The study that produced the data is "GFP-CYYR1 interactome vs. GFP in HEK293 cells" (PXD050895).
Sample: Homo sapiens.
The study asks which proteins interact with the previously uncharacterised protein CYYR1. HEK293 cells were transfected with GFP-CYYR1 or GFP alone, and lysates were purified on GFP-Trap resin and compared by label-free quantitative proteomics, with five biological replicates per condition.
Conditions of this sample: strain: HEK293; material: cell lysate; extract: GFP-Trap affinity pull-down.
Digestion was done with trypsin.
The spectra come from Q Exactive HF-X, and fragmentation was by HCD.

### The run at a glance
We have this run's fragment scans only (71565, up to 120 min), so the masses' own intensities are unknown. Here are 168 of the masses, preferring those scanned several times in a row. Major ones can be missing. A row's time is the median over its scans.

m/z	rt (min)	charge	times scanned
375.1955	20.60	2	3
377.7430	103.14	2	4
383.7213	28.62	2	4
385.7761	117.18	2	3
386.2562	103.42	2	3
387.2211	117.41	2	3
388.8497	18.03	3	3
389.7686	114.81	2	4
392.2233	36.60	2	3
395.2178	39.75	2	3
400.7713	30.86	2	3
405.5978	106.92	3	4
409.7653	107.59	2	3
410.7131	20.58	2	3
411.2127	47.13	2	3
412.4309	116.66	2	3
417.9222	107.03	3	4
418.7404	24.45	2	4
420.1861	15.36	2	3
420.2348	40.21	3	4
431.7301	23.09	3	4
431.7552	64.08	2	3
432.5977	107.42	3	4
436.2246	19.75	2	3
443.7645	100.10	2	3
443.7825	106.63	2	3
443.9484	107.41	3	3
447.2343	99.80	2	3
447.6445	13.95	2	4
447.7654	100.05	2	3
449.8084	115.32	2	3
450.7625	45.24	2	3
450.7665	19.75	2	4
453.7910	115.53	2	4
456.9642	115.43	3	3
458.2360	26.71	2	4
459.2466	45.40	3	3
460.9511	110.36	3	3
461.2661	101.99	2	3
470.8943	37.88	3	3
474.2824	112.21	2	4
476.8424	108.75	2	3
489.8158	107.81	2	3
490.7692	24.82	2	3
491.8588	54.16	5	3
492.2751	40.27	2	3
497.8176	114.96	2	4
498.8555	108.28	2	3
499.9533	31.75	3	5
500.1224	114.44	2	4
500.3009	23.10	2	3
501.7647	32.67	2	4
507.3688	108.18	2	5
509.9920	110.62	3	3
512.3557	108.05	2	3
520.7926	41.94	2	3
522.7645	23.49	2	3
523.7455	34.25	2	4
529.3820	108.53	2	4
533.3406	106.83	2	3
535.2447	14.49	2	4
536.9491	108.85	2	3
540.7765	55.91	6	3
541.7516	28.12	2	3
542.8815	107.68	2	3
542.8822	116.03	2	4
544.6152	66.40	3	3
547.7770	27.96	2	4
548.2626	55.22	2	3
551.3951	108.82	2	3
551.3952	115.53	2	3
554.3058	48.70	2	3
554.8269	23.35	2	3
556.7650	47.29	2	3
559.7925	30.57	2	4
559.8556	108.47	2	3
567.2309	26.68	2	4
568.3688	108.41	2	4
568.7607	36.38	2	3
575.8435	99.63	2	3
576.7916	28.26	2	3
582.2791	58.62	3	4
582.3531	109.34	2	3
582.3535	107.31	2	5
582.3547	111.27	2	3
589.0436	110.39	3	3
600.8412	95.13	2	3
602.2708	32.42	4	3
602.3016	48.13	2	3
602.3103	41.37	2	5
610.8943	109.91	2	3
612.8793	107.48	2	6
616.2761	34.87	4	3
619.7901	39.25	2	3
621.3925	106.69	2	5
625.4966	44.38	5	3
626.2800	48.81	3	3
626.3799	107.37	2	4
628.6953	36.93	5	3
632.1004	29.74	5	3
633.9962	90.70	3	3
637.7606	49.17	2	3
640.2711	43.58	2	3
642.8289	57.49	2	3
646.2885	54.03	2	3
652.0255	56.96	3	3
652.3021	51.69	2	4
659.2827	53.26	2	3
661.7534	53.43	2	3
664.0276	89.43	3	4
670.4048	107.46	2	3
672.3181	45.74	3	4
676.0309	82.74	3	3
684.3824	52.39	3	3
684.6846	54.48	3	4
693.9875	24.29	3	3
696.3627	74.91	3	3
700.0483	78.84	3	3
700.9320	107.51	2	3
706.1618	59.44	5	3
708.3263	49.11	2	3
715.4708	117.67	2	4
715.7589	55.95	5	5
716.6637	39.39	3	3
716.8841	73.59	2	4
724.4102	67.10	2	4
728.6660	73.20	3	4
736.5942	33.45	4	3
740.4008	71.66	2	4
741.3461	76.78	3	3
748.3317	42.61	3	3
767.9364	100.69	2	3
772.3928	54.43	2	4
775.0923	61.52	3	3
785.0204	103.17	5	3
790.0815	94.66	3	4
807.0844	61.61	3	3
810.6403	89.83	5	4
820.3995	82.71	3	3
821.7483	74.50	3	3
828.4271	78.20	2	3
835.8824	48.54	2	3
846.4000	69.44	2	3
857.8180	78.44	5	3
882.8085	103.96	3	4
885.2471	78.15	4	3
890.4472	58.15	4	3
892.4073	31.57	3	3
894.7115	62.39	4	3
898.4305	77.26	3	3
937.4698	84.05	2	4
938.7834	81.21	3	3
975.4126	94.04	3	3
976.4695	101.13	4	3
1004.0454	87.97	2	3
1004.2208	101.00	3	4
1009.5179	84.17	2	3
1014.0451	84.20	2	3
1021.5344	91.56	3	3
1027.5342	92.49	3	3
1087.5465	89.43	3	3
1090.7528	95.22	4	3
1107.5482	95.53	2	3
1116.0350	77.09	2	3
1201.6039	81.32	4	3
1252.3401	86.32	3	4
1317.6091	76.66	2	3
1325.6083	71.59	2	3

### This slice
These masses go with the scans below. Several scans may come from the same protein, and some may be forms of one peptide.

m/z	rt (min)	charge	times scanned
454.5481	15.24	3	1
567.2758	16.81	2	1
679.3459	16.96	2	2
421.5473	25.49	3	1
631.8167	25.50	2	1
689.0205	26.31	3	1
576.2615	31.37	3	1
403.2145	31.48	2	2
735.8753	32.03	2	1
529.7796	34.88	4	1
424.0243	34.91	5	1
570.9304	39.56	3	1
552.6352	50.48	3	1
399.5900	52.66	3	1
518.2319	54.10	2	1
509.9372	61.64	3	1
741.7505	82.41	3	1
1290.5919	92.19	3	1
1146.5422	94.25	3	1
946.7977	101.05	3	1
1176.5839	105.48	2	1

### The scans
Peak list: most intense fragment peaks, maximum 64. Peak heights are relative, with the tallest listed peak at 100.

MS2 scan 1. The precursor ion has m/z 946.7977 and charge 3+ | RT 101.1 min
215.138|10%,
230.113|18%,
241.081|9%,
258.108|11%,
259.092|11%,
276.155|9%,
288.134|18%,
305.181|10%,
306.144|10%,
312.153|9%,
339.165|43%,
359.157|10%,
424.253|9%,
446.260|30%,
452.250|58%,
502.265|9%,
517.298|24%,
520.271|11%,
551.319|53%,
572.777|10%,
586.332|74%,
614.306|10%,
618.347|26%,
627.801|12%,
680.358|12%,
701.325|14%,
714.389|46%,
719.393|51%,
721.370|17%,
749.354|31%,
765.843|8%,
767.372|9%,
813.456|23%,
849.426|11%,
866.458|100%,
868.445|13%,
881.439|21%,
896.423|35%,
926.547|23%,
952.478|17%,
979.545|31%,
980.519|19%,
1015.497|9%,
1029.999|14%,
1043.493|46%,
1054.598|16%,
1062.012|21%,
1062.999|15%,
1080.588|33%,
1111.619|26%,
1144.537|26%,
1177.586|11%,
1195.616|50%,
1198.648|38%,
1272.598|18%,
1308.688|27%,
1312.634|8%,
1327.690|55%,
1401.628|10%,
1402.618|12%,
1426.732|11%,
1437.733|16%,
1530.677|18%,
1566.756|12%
Ion assignments: y2+ +EK = 276.16 | y4+ +GL = 446.26 | y5+ +A = 517.30 | y6+ +T = 618.35 | y7+ +T = 719.39 | y8+ +F = 866.46 | y9+ +L = 979.55 | y10+ +T = 1080.59 | y11+ +D = 1195.62 | y12+ +L = 1308.69 | y13+ +E = 1437.73 | b7+ = 749.35 | b8+ +F = 896.42 | b9+ +F = 1043.49 | b10+ +T = 1144.54 | b10++ = 572.78 | b11+ +Q = 1272.60 | b12+ +E = 1401.63 | b12++ = 701.33 | b13+ +E = 1530.68 | b13++ = 765.84 | y8-NH3+ = 849.43 | b11-H2O++ = 627.80 | a9+ = 1015.50 | TL internal = 215.14 | TQ internal = 230.11 | EE-H2O internal = 241.08 | QE internal = 258.11 | EE internal = 259.09 | TQE internal = 359.16
Sequence: GDGTRVYFFTQEELDTLFTTAGLEK
Assignment confidence: 99%
Protein: tRNA N(3)-cytidine methyltransferase METTL2B (METTL2B, Q6P1Q9) (or a close relative)

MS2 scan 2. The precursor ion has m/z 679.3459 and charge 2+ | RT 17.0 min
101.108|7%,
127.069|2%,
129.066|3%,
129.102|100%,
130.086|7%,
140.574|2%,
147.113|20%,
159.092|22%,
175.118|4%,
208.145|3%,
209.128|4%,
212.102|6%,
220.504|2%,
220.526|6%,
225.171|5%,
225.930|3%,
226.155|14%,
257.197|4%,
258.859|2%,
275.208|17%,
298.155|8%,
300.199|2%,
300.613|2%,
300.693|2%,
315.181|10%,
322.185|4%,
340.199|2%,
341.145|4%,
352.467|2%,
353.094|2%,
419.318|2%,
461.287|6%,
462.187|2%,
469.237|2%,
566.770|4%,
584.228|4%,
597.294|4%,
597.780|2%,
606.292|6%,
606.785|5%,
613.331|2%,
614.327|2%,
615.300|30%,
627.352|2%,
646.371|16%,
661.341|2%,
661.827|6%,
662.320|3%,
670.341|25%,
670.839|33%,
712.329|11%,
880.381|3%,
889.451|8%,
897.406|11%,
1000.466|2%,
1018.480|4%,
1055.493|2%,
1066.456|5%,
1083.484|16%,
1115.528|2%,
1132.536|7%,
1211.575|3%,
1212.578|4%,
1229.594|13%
Ion assignments: y1+ +K = 147.11 | y2+ +K = 275.21 | y3+ +W = 461.29 | y5+ +GQ = 646.37 | y8+ +GAD = 889.45 | y9+ +E = 1018.48 | y10+ +N = 1132.54 | y10++ = 566.77 | y11+ +P = 1229.59 | y11++ = 615.30 | b2+ +KP = 226.16 | b3+ +N = 340.20 | b4+ +E = 469.24 | b6+ +GA = 597.29 | b7+ +D = 712.33 | b9+ +GQ = 897.41 | b10+ +W = 1083.48 | b11+ +K = 1211.58 | b11++ = 606.29 | y1-H2O+ = 129.10 | y1-NH3+ = 130.09 | y2-H2O+ = 257.20 | y9-H2O+ = 1000.47 | y10-NH3+ = 1115.53 | y11-NH3+ = 1212.58 | y11-NH3++ = 606.79 | b2-H2O+ = 208.15 | b2-NH3+ = 209.13 | b3-H2O+ = 322.19 | b9-NH3+ = 880.38 | b10-NH3+ = 1066.46 | b11-NH3++ = 597.78 | a1+ = 101.11 | a10+ = 1055.49 | p-H2O++ = 670.34 | p-NH3++ = 670.84 | GA internal = 129.07 | PN internal = 212.10 | WK internal = 315.18 | PNE internal = 341.15 | PNEGAD internal = 584.23 | imm W = 159.09
Sequence: KPNEGADGQWKK
Assignment confidence: 99%
Protein: SERPINE1 mRNA-binding protein 1 (SERBP1, Q8NC51)

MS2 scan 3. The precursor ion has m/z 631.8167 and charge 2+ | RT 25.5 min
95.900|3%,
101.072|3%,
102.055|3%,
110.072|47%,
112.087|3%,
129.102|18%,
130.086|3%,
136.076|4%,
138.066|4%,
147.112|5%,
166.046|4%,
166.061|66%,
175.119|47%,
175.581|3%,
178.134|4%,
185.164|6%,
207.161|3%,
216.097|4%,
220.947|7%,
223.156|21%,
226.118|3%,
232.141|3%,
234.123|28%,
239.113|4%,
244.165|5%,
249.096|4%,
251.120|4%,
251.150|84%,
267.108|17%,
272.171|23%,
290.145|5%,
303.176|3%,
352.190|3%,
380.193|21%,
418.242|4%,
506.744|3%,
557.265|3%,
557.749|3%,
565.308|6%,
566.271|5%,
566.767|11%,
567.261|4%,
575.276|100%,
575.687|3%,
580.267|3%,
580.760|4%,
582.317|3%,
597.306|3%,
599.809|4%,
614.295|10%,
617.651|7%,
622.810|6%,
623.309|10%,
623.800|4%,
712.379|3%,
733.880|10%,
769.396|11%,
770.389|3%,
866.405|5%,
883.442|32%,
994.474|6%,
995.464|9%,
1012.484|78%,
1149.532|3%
Ion assignments: y1+ +R = 175.12 | y2+ +D = 290.15 | y3+ +K = 418.24 | y4+ +F = 565.31 | y5+ +F = 712.38 | y6+ +G = 769.40 | y7+ +N = 883.44 | y8+ +E = 1012.48 | y8++ = 506.74 | y9+ +H = 1149.53 | y9++ = 575.28 | b2+ +IH = 251.15 | b3+ +E = 380.19 | y8-H2O+ = 994.47 | y8-NH3+ = 995.46 | y9-H2O++ = 566.27 | y9-NH3++ = 566.77 | a2+ = 223.16 | p-H2O++ = 622.81 | p-NH3++ = 623.31 | HE-CO internal = 239.11 | HE-H2O internal = 249.10 | HE internal = 267.11 | imm E = 102.06 | imm H = 110.07 | imm R-NH3 = 112.09
Sequence: IHENGFFKDR
Assignment confidence: 99%
Protein: tRNA N(3)-cytidine methyltransferase METTL2B (METTL2B, Q6P1Q9) (or a close relative)

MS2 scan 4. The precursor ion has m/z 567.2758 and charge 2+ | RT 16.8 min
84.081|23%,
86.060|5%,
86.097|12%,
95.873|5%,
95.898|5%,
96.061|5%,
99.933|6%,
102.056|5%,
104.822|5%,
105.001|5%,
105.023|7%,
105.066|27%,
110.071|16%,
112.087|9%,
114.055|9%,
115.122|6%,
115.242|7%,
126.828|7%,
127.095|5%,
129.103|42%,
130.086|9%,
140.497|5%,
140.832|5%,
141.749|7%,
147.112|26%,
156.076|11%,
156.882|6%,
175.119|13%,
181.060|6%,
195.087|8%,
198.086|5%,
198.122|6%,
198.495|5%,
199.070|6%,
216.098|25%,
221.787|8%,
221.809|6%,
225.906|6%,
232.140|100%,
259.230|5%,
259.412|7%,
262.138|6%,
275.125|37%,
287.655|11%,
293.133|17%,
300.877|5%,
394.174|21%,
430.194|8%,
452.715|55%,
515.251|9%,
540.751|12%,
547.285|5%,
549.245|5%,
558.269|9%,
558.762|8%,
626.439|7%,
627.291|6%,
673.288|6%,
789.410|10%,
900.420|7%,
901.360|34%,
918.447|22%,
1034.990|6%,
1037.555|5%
Ion assignments: y1+ +K = 147.11 | y2+ +D = 262.14 | y4+ +RE = 547.29 | y6+ +EL = 789.41 | y7+ +E = 918.45 | b2+ +SQ = 216.10 | y1-H2O+ = 129.10 | y1-NH3+ = 130.09 | y8-NH3++ = 515.25 | b2-H2O+ = 198.09 | b2-NH3+ = 199.07 | p-H2O++ = 558.27 | p-NH3++ = 558.76 | imm K-NH3 = 84.08 | imm L/I = 86.10 | imm E = 102.06 | imm R-NH3 = 112.09
Sequence: SQEELREDK
Assignment confidence: 99%
Protein: Afadin (AFDN, P55196)

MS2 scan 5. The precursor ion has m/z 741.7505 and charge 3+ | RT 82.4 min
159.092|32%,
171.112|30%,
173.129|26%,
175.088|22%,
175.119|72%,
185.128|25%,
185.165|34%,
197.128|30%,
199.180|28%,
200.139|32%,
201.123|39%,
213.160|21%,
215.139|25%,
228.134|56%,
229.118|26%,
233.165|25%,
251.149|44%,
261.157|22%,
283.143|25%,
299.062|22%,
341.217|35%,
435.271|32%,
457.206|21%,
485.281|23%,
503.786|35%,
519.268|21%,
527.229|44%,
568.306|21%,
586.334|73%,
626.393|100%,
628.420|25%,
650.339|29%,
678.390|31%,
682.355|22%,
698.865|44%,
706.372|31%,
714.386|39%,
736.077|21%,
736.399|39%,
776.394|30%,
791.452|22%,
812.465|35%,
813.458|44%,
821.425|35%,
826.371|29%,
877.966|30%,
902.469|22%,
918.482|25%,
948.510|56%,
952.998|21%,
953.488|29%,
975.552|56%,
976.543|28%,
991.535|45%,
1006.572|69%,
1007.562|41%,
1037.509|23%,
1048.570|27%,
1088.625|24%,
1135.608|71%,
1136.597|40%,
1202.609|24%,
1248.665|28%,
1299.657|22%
Ion assignments: y1+ +R = 175.12 | y3+ +FL = 435.27 | y5+ +KD = 678.39 | y9+ = 1006.57 | y9++ = 503.79 | y10+ +E = 1135.61 | y10++ = 568.31 | y12++ +YI = 706.37 | y14++ +TE = 821.43 | y15++ +L = 877.97 | y17++ +NL = 991.54 | b8+ = 975.55 | b9+ +I = 1088.63 | p-NH3+++ = 736.08 | LNL internal = 341.22
Sequence: KLNLLTEYIEGGTLKDFLR
Assignment confidence: 99%
Protein: LIM domain kinase 2 (LIMK2, P53671)

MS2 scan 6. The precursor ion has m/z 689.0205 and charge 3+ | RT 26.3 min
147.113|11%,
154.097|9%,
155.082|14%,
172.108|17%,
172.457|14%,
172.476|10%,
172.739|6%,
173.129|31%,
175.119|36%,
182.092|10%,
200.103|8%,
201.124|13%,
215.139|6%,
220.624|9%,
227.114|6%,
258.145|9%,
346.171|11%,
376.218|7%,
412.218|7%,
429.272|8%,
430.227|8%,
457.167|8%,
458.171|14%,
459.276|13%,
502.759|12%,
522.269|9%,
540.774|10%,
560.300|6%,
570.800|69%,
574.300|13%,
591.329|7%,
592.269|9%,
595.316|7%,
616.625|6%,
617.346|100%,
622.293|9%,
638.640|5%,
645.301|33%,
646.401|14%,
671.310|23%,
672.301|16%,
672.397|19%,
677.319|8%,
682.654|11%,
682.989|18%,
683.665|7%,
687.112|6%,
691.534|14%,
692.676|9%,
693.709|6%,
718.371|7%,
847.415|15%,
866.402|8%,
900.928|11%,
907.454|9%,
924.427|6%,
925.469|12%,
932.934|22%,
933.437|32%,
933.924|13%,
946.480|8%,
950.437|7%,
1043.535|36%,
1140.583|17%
Ion assignments: y1+ +K = 147.11 | y3+ +TQ = 376.22 | y6+ +ENV = 718.37 | y7+ +E = 847.42 | y8+ +V = 946.48 | y9+ +P = 1043.54 | y9++ = 522.27 | y10+ +P = 1140.58 | y10++ = 570.80 | b2+ +SL = 201.12 | b5+ +EHK = 595.32 | b8+ +TQT = 925.47 | b10++ +PP = 560.30 | y2-NH3+ = 258.15 | b8-H2O+ = 907.45 | b9-H2O++ = 502.76 | a2+ = 173.13
Sequence: SLEHKTQTPPVEENVTQK
Assignment confidence: 99%
Protein: tRNA N(3)-cytidine methyltransferase METTL2B (METTL2B, Q6P1Q9)

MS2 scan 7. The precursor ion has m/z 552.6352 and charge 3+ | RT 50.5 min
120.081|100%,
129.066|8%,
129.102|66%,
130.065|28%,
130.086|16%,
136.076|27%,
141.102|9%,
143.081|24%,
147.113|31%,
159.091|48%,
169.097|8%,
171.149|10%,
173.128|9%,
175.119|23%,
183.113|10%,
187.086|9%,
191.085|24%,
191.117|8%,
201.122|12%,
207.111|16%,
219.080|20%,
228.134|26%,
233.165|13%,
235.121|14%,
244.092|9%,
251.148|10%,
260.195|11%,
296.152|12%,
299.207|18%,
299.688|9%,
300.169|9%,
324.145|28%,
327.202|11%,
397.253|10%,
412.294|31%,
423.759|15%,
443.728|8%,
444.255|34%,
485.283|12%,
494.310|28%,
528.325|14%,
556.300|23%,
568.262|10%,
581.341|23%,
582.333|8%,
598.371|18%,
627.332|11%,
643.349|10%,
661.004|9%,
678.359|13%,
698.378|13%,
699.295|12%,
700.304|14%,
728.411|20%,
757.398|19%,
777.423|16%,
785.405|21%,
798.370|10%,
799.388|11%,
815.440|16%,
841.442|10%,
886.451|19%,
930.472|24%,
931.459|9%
Ion assignments: y1+ +K = 147.11 | y2+ +L = 260.20 | y3+ +H = 397.25 | y4+ +P = 494.31 | y5+ +S = 581.34 | y6+ +F = 728.41 | y7+ +S = 815.44 | y8+ +D = 930.47 | b3+ +KAV = 299.21 | b4+ +L = 412.29 | b5+ +W = 598.37 | b5++ = 299.69 | b7+ +QD = 841.44 | y1-H2O+ = 129.10 | y1-NH3+ = 130.09 | b2-NH3+ = 183.11 | b3-H2O++ = 141.10 | imm F = 120.08 | imm W = 159.09
Sequence: KAVLWQDSFSPHLK
Assignment confidence: 99%
Protein: Pumilio homolog 1 (PUM1, Q14671)
Probable co-eluting peptide: HWPFMVVNDAGRPK, 3+, precursor 551.95. Ions: b2+ = 324.15 | y5+ = 528.33 | y6+ = 643.35 | y7+ = 757.40 | b6+ = 798.37

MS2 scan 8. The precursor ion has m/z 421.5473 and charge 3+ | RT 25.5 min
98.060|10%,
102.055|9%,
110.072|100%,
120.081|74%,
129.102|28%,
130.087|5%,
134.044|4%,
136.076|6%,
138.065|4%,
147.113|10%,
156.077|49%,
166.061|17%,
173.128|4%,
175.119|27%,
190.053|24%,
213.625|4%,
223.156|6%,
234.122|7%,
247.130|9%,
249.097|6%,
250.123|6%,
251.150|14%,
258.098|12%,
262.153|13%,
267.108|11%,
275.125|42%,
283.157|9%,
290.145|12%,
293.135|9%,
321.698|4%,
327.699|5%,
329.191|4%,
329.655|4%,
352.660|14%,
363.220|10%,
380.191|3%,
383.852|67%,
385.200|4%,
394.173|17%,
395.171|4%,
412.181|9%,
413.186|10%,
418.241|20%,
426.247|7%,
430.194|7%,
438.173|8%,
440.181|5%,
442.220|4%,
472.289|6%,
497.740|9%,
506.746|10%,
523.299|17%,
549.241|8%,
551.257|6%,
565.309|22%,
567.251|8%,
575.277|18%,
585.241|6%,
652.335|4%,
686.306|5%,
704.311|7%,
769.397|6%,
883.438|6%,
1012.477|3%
Same neutral mass as scan 3, in a different charge state and at about the same time. Recurring here: scan 3's y2+, y3+, y4+, y6+, y7+, y8+, y8++ and y9++.
Ion assignments: y1+ +R = 175.12 | y2+ +D = 290.15 | y3+ +K = 418.24 | y4+ +F = 565.31 | y4++ = 283.16 | y6+ +GF = 769.40 | y6++ = 385.20 | y7+ +N = 883.44 | y7++ = 442.22 | y8+ +E = 1012.48 | y8++ = 506.75 | y9++ +H = 575.28 | y9+++ = 383.85 | b2+ +IH = 251.15 | b3+ +E = 380.19 | b5+ +NG = 551.26 | y8-H2O++ = 497.74 | a2+ = 223.16 | HE-H2O internal = 249.10 | HE internal = 267.11 | HENG internal = 438.17 | imm E = 102.06 | imm H = 110.07 | imm F = 120.08
Sequence: IHENGFFKDR
Assignment confidence: 99%
Protein: tRNA N(3)-cytidine methyltransferase METTL2B (METTL2B, Q6P1Q9) (or a close relative)

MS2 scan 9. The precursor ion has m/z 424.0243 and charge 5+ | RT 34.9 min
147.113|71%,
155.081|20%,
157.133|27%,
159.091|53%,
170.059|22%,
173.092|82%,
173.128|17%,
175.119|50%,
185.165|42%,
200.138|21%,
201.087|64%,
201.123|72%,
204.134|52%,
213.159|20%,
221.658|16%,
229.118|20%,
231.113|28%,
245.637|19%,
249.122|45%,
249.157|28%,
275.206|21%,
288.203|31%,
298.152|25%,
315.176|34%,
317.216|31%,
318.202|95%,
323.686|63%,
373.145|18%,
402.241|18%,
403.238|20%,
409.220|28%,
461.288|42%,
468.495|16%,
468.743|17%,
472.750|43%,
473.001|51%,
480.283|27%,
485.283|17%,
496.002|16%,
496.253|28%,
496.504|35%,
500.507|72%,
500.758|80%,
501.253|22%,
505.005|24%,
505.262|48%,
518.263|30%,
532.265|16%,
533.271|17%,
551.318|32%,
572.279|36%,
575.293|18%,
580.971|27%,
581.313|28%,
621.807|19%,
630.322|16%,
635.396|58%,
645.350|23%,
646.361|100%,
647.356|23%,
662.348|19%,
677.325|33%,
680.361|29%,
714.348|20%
Compared with scan 2, this peptide measures about 758.41 Da heavier. Recurring here: scan 2's y1+, y2+, y3+ and y5+.
Ion assignments: y1+ +K = 147.11 | y2+ +K = 275.21 | y3+ +W = 461.29 | y5+ +GQ = 646.36 | y5++ = 323.69 | y13+++ = 505.26 | y15+++ +NI = 580.97 | b2+ +VE = 229.12 | y5-NH3++ = 315.18 | a2+ = 201.12 | imm W = 159.09
Sequence: VEFNIRKPNEGADGQWKK
Assignment confidence: 90%
Protein: SERPINE1 mRNA-binding protein 1 (SERBP1, Q8NC51)

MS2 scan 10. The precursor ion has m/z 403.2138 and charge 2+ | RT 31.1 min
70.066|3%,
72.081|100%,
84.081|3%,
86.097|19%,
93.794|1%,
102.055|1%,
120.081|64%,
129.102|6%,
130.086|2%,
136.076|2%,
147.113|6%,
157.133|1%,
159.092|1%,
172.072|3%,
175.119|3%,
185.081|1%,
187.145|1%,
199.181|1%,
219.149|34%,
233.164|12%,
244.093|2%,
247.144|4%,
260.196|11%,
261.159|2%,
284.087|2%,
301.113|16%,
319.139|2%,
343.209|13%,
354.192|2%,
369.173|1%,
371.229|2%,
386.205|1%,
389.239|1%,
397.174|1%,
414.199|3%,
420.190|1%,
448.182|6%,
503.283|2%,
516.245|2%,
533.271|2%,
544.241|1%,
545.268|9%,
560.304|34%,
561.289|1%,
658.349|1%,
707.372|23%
Ion assignments: y1+ +R = 175.12 | y3+ +PA = 343.21 | y5+ +SD = 545.27 | y6+ +L = 658.35 | b2+ +FL = 261.16 | a2+ = 233.16 | imm P = 70.07 | imm L/I = 86.10 | imm F = 120.08
Sequence: FLSDPAR
Assignment confidence: 95%
Protein: tRNA N(3)-cytidine methyltransferase METTL2B (METTL2B, Q6P1Q9)

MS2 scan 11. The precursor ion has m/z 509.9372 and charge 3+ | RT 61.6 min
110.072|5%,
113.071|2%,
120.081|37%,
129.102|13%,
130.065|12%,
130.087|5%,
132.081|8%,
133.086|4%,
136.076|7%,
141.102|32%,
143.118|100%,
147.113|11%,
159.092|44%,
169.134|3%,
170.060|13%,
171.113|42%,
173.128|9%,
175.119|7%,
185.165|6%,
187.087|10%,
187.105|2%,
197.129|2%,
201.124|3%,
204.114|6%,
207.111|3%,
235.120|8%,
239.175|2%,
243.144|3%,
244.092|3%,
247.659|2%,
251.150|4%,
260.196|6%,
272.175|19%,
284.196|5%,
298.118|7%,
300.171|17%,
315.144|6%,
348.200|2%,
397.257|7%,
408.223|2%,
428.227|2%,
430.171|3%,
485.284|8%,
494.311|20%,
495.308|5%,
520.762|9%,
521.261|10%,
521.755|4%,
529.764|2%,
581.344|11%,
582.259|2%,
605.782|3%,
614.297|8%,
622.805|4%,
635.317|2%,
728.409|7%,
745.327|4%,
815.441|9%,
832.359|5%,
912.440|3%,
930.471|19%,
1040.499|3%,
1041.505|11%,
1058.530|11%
Compared with scan 7, this peptide measures about 128.09 Da lighter. Recurring here: scan 7's y1+, y2+, y3+, y4+, y5+, y6+, y7+ and y8+. Moved by the same mass: that scan's b3+ to 171.11 (b2+ here), b4+ to 284.20 (b3+ here).
Ion assignments: y1+ +K = 147.11 | y2+ +L = 260.20 | y3+ +H = 397.26 | y4+ +P = 494.31 | y4++ = 247.66 | y5+ +S = 581.34 | y6+ +F = 728.41 | y7+ +S = 815.44 | y7++ = 408.22 | y8+ +D = 930.47 | y9+ +Q = 1058.53 | y9++ = 529.76 | y10++ +W = 622.81 | b2+ +AV = 171.11 | b3+ +L = 284.20 | y1-H2O+ = 129.10 | y1-NH3+ = 130.09 | y8-H2O+ = 912.44 | y9-H2O+ = 1040.50 | y9-NH3+ = 1041.51 | y9-H2O++ = 520.76 | y9-NH3++ = 521.26 | y10-NH3++ = 614.30 | a2+ = 143.12 | PH internal = 235.12 | QD internal = 244.09 | HL internal = 251.15 | LW-CO internal = 272.18 | LW internal = 300.17 | WQ internal = 315.14 | PHL internal = 348.20 | LWQ internal = 428.23 | WQD internal = 430.17 | imm H = 110.07 | imm F = 120.08 | imm W = 159.09
Sequence: AVLWQDSFSPHLK
Assignment confidence: 99%
Protein: Pumilio homolog 1 (PUM1, Q14671)

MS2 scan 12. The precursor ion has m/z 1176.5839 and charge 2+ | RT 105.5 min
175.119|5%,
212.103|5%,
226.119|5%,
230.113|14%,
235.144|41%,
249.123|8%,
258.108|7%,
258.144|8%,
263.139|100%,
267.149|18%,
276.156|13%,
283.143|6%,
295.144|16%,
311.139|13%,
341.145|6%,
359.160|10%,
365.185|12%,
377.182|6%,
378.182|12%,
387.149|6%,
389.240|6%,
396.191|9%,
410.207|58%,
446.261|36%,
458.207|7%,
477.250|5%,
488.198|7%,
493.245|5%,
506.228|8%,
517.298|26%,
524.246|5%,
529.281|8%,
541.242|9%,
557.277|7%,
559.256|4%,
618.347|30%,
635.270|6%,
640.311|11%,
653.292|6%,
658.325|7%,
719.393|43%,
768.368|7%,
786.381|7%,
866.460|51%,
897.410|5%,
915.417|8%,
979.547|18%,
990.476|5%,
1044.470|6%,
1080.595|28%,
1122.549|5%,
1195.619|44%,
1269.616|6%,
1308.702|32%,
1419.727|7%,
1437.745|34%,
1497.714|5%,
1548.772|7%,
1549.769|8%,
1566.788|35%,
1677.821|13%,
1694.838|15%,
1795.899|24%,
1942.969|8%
Against scan 1, the neutral mass is about 486.22 Da lighter. Recurring here: that scan's y6+, y7+, y8+, y9+, y10+, y11+, y12+ and y13+. Moved by the same mass: scan 1's b7+ to 263.14 (b2+ here), b8+ to 410.21 (b3+ here), b9+ to 557.28 (b4+ here), b10+ to 658.33 (b5+ here), b11+ to 786.38 (b6+ here).
Ion assignments: y2+ +EK = 276.16 | y3+ +L = 389.24 | y4+ +G = 446.26 | y5+ +A = 517.30 | y6+ +T = 618.35 | y7+ +T = 719.39 | y8+ +F = 866.46 | y9+ +L = 979.55 | y10+ +T = 1080.60 | y11+ +D = 1195.62 | y12+ +L = 1308.70 | y13+ +E = 1437.75 | y14+ +E = 1566.79 | y15+ +Q = 1694.84 | y16+ +T = 1795.90 | y17+ +F = 1942.97 | b2+ +VY = 263.14 | b3+ +F = 410.21 | b4+ +F = 557.28 | b5+ +T = 658.33 | b6+ +Q = 786.38 | b7+ +E = 915.42 | b8+ +E = 1044.47 | y2-H2O+ = 258.14 | y13-H2O+ = 1419.73 | y14-H2O+ = 1548.77 | y14-NH3+ = 1549.77 | y15-NH3+ = 1677.82 | b5-H2O+ = 640.31 | b6-H2O+ = 768.37 | b7-H2O+ = 897.41 | a2+ = 235.14 | a4+ = 529.28 | TQ-H2O internal = 212.10 | TQ internal = 230.11 | FT internal = 249.12 | QE internal = 258.11 | FF-CO internal = 267.15 | YF-CO internal = 283.14 | FF internal = 295.14 | YF internal = 311.14 | FTQ internal = 377.18 | FFT-H2O internal = 378.18 | QEE internal = 387.15 | FFT internal = 396.19 | YFF internal = 458.21 | TQEE internal = 488.20 | FTQE internal = 506.23 | FFTQ internal = 524.25 | YFFT internal = 559.26
Sequence: VYFFTQEELDTLFTTAGLEK
Assignment confidence: 99%
Protein: tRNA N(3)-cytidine methyltransferase METTL2B (METTL2B, Q6P1Q9) (or a close relative)

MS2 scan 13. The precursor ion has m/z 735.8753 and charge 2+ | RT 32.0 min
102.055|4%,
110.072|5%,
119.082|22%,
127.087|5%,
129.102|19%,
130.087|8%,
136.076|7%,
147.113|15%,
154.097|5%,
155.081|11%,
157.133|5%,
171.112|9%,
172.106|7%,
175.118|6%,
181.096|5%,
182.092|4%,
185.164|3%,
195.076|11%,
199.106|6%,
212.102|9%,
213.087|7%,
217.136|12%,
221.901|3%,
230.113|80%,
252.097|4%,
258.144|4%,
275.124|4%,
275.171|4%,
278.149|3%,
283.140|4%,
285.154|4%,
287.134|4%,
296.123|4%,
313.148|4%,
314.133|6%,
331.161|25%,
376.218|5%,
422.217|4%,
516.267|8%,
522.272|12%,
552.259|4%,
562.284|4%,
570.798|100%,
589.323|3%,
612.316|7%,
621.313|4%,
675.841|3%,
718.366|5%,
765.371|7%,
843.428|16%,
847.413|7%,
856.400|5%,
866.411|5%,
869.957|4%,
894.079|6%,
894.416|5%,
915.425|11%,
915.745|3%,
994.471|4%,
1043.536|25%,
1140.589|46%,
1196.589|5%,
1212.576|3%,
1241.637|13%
Relative to scan 6, this peptide measures about 594.30 Da lighter. The peaks in common include that scan's y1+, y3+, y6+, y7+, y9+, y9++, y10+ and y10++. Shifted by that mass: scan 6's b8+ to 331.16 (b3+ here).
Ion assignments: y1+ +K = 147.11 | y2+ +Q = 275.17 | y3+ +T = 376.22 | y5+ +NV = 589.32 | y6+ +E = 718.37 | y7+ +E = 847.41 | y9+ +PV = 1043.54 | y9++ = 522.27 | y10+ +P = 1140.59 | y10++ = 570.80 | y11+ +T = 1241.64 | b2+ +TQ = 230.11 | b3+ +T = 331.16 | b11+ = 1196.59 | y1-H2O+ = 129.10 | y1-NH3+ = 130.09 | y2-NH3+ = 258.14 | y10-NH3++ = 562.28 | y11-H2O++ = 612.32 | b2-H2O+ = 212.10 | b2-NH3+ = 213.09 | b3-H2O+ = 313.15 | b3-NH3+ = 314.13 | TP-CO internal = 171.11 | TP-H2O internal = 181.10 | TP internal = 199.11 | imm E = 102.06
Sequence: TQTPPVEENVTQK
Assignment confidence: 99%
Protein: tRNA N(3)-cytidine methyltransferase METTL2B (METTL2B, Q6P1Q9)

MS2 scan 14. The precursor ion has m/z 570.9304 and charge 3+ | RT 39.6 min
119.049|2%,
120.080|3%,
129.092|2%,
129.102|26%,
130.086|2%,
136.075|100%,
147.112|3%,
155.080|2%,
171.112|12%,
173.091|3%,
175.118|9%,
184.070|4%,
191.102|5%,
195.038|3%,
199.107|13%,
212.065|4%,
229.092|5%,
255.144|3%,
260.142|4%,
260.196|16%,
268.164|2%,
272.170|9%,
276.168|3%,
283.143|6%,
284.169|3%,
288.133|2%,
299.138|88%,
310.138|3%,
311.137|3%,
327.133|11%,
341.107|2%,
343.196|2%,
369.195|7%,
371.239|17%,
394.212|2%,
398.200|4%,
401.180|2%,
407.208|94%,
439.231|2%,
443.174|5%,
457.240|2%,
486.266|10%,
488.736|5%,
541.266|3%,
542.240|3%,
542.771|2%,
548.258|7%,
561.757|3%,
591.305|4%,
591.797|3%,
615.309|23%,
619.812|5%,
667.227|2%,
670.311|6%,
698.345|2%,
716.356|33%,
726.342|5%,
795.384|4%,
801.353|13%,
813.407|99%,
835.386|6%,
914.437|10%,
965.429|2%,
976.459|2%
Ion assignments: y1+ +K = 147.11 | y2+ +H = 284.17 | y4+ +EQ = 541.27 | y5+ +E = 670.31 | y6+ +M = 801.35 | y6++ = 401.18 | y7+ +I = 914.44 | y9++ +GL = 542.77 | y10++ +P = 591.31 | y11++ +G = 619.81 | b2+ +NN = 229.09 | y1-H2O+ = 129.10 | y1-NH3+ = 130.09 | b2-NH3+ = 212.07 | b3-NH3+ = 341.11 | b7-NH3+ = 667.23
Sequence: NNEDGPGLIMEEQHK
Assignment confidence: 90%
Protein: tRNA N(3)-cytidine methyltransferase METTL2B (METTL2B, Q6P1Q9) (or a close relative)

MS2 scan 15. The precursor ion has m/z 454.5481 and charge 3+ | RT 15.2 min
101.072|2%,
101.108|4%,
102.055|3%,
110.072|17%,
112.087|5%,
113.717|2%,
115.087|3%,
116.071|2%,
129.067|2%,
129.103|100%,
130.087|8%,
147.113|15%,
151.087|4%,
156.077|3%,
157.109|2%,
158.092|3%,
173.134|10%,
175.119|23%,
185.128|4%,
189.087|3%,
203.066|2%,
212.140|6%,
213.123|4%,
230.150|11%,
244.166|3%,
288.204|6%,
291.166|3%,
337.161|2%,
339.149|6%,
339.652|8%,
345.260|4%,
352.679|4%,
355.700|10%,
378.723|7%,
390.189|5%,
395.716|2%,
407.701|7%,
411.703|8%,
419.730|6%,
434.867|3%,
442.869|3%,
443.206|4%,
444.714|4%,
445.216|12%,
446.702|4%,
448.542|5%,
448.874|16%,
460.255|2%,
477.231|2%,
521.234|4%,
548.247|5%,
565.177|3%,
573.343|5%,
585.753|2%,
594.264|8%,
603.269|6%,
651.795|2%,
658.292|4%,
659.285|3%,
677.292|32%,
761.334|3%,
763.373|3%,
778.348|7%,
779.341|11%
Ion assignments: y1+ +R = 175.12 | y5+ = 521.23 | y6+ +H = 658.29 | y7++ +R = 407.70 | y10++ +EFD = 603.27 | b4+ = 548.25 | b5++ +R = 352.68 | b10++ = 594.26 | y1-H2O+ = 157.11 | y1-NH3+ = 158.09 | b10-NH3++ = 585.75 | p-H2O+++ = 448.54 | p-NH3+++ = 448.87 | imm E = 102.06 | imm H = 110.07 | imm R-NH3 = 112.09
Sequence: REFDRHSGSDR
Assignment confidence: 99%
Protein: SERPINE1 mRNA-binding protein 1 (SERBP1, Q8NC51)

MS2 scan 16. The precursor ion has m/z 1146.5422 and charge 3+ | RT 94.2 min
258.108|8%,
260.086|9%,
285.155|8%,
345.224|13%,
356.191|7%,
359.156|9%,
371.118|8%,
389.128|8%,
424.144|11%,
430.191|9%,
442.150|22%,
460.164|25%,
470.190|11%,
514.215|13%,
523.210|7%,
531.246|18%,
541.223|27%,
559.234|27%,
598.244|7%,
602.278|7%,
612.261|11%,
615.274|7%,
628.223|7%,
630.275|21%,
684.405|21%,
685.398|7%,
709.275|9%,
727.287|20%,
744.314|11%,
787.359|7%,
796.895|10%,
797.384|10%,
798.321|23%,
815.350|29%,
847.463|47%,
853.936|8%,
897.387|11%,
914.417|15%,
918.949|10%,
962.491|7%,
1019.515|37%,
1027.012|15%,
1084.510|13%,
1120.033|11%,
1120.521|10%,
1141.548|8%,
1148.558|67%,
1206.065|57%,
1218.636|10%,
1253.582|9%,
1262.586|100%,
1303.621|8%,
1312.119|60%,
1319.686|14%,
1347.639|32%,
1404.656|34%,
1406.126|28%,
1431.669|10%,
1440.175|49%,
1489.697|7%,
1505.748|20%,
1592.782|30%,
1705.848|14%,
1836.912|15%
Ion assignments: y3+ +AVR = 345.22 | y6+ +PLE = 684.41 | y7+ +Y = 847.46 | y8+ +D = 962.49 | y9+ +G = 1019.52 | y11+ +AK = 1218.64 | y12+ +T = 1319.69 | y14+ +GE = 1505.75 | y15+ +S = 1592.78 | y15++ = 796.90 | y16+ +L = 1705.85 | y17+ +M = 1836.91 | y17++ = 918.95 | y19++ +CI = 1027.01 | y20++ +D = 1084.51 | y21++ +A = 1120.03 | y22++ +G = 1148.56 | y23++ +D = 1206.07 | y24++ +L = 1262.59 | y25++ +V = 1312.12 | y26++ +A = 1347.64 | y27++ +N = 1404.66 | y28++ +A = 1440.18 | y29++ +V = 1489.70 | b3+ +AEG = 258.11 | b5+ +SD = 460.16 | b6+ +V = 559.23 | b7+ +A = 630.28 | b8+ +N = 744.31 | b9+ +A = 815.35 | b10+ +V = 914.42 | y25-NH3++ = 1303.62 | y28-NH3++ = 1431.67 | b5-H2O+ = 442.15 | b6-H2O+ = 541.22 | b7-H2O+ = 612.26 | b8-NH3+ = 727.29 | b9-NH3+ = 798.32 | b10-NH3+ = 897.39 | b14-NH3+ = 1253.58 | a7+ = 602.28 | a9+ = 787.36 | GSD internal = 260.09 | VAN internal = 285.16 | VANA internal = 356.19 | GSDV internal = 359.16 | EGSD internal = 389.13
Sequence: AEGSDVANAVLDGADCIMLSGETAKGDYPLEAVR
Assignment confidence: 99%
Protein: Pyruvate kinase PKM (PKM, P14618)

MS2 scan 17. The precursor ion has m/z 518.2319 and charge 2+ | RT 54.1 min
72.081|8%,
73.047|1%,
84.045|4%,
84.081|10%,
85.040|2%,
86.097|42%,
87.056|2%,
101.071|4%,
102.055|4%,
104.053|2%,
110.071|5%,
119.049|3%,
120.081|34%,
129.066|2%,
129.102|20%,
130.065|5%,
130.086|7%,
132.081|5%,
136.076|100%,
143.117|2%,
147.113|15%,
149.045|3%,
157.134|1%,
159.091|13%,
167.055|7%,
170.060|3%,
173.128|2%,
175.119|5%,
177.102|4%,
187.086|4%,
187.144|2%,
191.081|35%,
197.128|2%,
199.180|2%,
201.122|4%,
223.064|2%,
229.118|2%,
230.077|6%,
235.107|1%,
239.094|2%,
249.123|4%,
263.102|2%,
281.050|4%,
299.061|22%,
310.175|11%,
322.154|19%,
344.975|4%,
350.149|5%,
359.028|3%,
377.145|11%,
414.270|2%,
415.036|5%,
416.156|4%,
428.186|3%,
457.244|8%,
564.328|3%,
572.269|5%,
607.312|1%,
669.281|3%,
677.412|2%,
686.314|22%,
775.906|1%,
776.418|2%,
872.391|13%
Ion assignments: y1+ +K = 147.11 | y2+ +Y = 310.18 | y3+ +F = 457.24 | y4+ +D = 572.27 | y5+ +N = 686.31 | y6+ +W = 872.39 | b2+ +YW = 350.15 | y1-H2O+ = 129.10 | y1-NH3+ = 130.09 | y5-NH3+ = 669.28 | y6-NH3++ = 428.19 | a2+ = 322.15 | ND internal = 230.08 | DF-CO internal = 235.11 | DF internal = 263.10 | NDF internal = 377.15 | WND internal = 416.16 | imm K-NH3 = 84.08 | imm N = 87.06 | imm F = 120.08 | imm Y = 136.08 | imm W = 159.09
Sequence: YWNDFYK
Assignment confidence: 99%
Protein: tRNA N(3)-cytidine methyltransferase METTL2B (METTL2B, Q6P1Q9) (or a close relative)

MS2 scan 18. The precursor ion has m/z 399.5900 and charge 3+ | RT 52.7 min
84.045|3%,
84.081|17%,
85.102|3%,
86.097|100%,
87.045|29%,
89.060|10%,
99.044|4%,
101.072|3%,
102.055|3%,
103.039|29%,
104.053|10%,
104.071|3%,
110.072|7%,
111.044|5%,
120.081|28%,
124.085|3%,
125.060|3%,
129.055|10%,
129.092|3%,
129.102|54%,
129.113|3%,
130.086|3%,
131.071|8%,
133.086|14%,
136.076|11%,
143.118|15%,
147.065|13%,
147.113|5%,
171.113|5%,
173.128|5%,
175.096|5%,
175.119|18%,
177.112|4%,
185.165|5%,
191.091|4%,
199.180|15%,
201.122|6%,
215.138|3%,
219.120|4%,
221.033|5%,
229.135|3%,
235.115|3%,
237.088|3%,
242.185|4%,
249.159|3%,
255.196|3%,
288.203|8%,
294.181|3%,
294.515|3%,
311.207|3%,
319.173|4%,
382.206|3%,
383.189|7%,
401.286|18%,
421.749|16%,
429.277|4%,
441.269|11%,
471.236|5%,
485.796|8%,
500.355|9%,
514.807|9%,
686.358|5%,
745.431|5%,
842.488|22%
Ion assignments: y1+ +R = 175.12 | y2+ +L = 288.20 | y3+ +L = 401.29 | y4+ +V = 500.36 | y7+ +GGM = 745.43 | y8+ +P = 842.49 | y8++ = 421.75 | y9++ +K = 485.80 | a2+ = 199.18 | imm K-NH3 = 84.08 | imm L/I = 86.10 | imm M = 104.05 | imm R = 129.11
Sequence: LLKPGGMVLLR
Assignment confidence: 99%
Protein: tRNA N(3)-cytidine methyltransferase METTL2B (METTL2B, Q6P1Q9)

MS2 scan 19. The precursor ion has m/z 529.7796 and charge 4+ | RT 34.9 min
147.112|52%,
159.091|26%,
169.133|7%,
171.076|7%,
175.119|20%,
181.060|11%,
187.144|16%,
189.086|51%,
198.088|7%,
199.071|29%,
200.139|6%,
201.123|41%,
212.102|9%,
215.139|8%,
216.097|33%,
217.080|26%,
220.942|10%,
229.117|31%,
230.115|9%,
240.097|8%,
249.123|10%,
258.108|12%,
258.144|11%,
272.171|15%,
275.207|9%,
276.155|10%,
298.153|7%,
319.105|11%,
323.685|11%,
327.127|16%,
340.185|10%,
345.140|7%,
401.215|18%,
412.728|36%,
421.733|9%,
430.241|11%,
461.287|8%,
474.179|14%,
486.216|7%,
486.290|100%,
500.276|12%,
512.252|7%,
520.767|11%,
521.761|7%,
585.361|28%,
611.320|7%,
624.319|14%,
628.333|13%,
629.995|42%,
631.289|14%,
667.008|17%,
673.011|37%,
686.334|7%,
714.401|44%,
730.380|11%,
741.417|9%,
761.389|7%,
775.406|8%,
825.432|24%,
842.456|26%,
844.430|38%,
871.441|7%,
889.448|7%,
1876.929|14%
Same neutral mass as scan 9, in a different charge state and at about the same time. The peaks in common include scan 9's b2+, y1+, y2+, y3+ and y5++.
Ion assignments: y1+ +K = 147.11 | y2+ +K = 275.21 | y3+ +W = 461.29 | y5++ +GQ = 323.69 | y6+ +D = 761.39 | y8+ +GA = 889.45 | y16+++ = 630.00 | y17+++ +E = 673.01 | b2+ +VE = 229.12 | y8-H2O+ = 871.44 | a2+ = 201.12 | EGA-H2O internal = 240.10 | EGA internal = 258.11 | imm W = 159.09
Sequence: VEFNIRKPNEGADGQWKK
Assignment confidence: 90%
Protein: SERPINE1 mRNA-binding protein 1 (SERBP1, Q8NC51)

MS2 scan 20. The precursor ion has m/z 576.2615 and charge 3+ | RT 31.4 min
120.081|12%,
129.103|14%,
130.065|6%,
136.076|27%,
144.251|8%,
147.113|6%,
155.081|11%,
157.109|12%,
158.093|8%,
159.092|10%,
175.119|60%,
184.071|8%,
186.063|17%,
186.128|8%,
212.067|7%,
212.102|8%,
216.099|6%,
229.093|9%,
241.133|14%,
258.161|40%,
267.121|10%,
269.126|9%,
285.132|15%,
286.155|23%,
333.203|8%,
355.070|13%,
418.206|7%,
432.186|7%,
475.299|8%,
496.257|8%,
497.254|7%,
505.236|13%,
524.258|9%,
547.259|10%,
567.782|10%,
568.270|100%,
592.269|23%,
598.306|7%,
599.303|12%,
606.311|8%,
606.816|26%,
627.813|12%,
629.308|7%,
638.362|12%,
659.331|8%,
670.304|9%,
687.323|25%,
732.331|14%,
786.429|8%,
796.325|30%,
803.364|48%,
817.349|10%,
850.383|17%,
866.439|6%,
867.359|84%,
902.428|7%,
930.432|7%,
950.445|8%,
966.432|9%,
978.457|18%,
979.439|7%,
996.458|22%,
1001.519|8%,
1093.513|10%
Against scan 14, the neutral mass is about 15.99 Da heavier. Recurring here: scan 14's b2+ and y1+. Shifted by that mass, divided by the ion's charge: that scan's y6+ to 817.35, y7+ to 930.43, y10++ to 599.30, y11++ to 627.81.
Ion assignments: y1+ +K = 147.11 | y6+ = 817.35 | y7+ +I = 930.43 | y10++ +PGL = 599.30 | y11++ +G = 627.81 | b2+ +NN = 229.09 | y1-H2O+ = 129.10 | y7-CH4SO+ = 866.44 | b2-NH3+ = 212.07
Sequence: NNEDGPGLIM[Oxidation]EEQHK
Assignment confidence: 90%
Protein: tRNA N(3)-cytidine methyltransferase METTL2B (METTL2B, Q6P1Q9) (or a close relative)
Probable co-eluting peptide: RGFYYYQR, 2+, precursor 576.78. Ions: y1+ = 175.12 | b4+ = 524.26 | b5+ = 687.32 | b6+ = 850.38 | y7+ = 996.46

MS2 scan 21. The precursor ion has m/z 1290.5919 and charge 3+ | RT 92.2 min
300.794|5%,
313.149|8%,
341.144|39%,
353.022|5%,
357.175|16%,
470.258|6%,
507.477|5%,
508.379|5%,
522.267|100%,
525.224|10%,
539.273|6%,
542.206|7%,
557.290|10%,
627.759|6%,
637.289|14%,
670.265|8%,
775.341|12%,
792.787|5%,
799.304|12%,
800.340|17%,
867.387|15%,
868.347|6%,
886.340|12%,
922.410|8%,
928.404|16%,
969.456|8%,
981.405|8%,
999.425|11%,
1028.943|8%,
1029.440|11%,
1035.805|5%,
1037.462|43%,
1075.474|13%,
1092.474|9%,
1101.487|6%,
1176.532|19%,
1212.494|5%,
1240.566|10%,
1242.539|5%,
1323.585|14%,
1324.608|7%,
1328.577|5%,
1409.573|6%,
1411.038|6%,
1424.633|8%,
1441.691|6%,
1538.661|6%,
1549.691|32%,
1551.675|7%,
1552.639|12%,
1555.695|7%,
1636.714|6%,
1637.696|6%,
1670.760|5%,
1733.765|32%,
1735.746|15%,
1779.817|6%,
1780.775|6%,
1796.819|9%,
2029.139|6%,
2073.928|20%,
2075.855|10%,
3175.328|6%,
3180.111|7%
Ion assignments: y4+ = 522.27 | y5+ +D = 637.29 | y6+ +Y = 800.34 | y7+ +Q = 928.40 | y8+ +F = 1075.47 | y9+ +T = 1176.53 | y10+ +F = 1323.59 | y12+ +PE = 1549.69 | y12++ = 775.34 | y13+ +S = 1636.71 | y14+ +P = 1733.77 | y14++ = 867.39 | y17+ +PDQ = 2073.93 | y17++ = 1037.46 | y18++ +Q = 1101.49 | b3+ +NLE = 357.18 | b4+ +L = 470.26 | b5+ +S = 557.29 | b9+ = 969.46 | b14+ = 1555.70 | b16+ +LQ = 1796.82 | y15-H2O++ = 922.41 | y17-NH3++ = 1028.94 | y18-H2O++ = 1092.47 | b5-H2O+ = 539.27 | b13-H2O+ = 1424.63 | b14-NH3+ = 1538.66 | b16-NH3+ = 1779.82 | QPS internal = 313.15 | QPD internal = 341.14 | PDQPS internal = 525.22 | PEGEE internal = 542.21 | PEGEEQ internal = 670.27 | y17-NH3++ M+1 = 1029.44
Sequence: NLELSPEGEEQESLLQPDQPSPEFTFQYDPSYR
Assignment confidence: 99%
Protein: G-protein coupled receptor-associated sorting protein 2 (GPRASP2, Q96D09)

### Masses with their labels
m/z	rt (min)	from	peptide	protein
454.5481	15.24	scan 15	REFDRHSGSDR	SERBP1
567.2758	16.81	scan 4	SQEELREDK	AFDN
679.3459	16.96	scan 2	KPNEGADGQWKK	SERBP1
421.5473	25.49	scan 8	IHENGFFKDR	METTL2B (or a close relative)
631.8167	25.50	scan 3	IHENGFFKDR	METTL2B (or a close relative)
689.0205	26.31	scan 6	SLEHKTQTPPVEENVTQK	METTL2B
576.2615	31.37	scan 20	NNEDGPGLIM[Oxidation]EEQHK	METTL2B (or a close relative)
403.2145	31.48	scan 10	FLSDPAR	METTL2B
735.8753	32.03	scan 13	TQTPPVEENVTQK	METTL2B
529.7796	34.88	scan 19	VEFNIRKPNEGADGQWKK	SERBP1
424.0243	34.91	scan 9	VEFNIRKPNEGADGQWKK	SERBP1
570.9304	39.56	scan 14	NNEDGPGLIMEEQHK	METTL2B (or a close relative)
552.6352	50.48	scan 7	KAVLWQDSFSPHLK	PUM1
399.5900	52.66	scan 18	LLKPGGMVLLR	METTL2B
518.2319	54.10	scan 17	YWNDFYK	METTL2B (or a close relative)
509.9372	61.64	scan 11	AVLWQDSFSPHLK	PUM1
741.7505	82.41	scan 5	KLNLLTEYIEGGTLKDFLR	LIMK2
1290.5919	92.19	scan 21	NLELSPEGEEQESLLQPDQPSPEFTFQYDPSYR	GPRASP2
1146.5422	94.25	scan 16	AEGSDVANAVLDGADCIMLSGETAKGDYPLEAVR	PKM
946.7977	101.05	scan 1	GDGTRVYFFTQEELDTLFTTAGLEK	METTL2B (or a close relative)
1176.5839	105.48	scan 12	VYFFTQEELDTLFTTAGLEK	METTL2B (or a close relative)

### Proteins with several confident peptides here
- Scans 1, 3, 6, 8, 10, 12, 13, 14, 17, 18 and 20: 9 peptides of tRNA N(3)-cytidine methyltransferase METTL2B (METTL2B, Q6P1Q9). These scans cover residues 24-30, 77-93, 128-142, 147-164, 281-291 and 317-341 of its 378 residues. 5 of the peptides could also come from a close relative.
- Scans 2, 9, 15 and 19: 3 peptides of SERPINE1 mRNA-binding protein 1 (SERBP1, Q8NC51). These scans cover residues 191-201 and 304-321 of its 408 residues.
- Scans 7 and 11: 2 peptides of Pumilio homolog 1 (PUM1, Q14671). These scans cover residues 10-23 of its 1186 residues.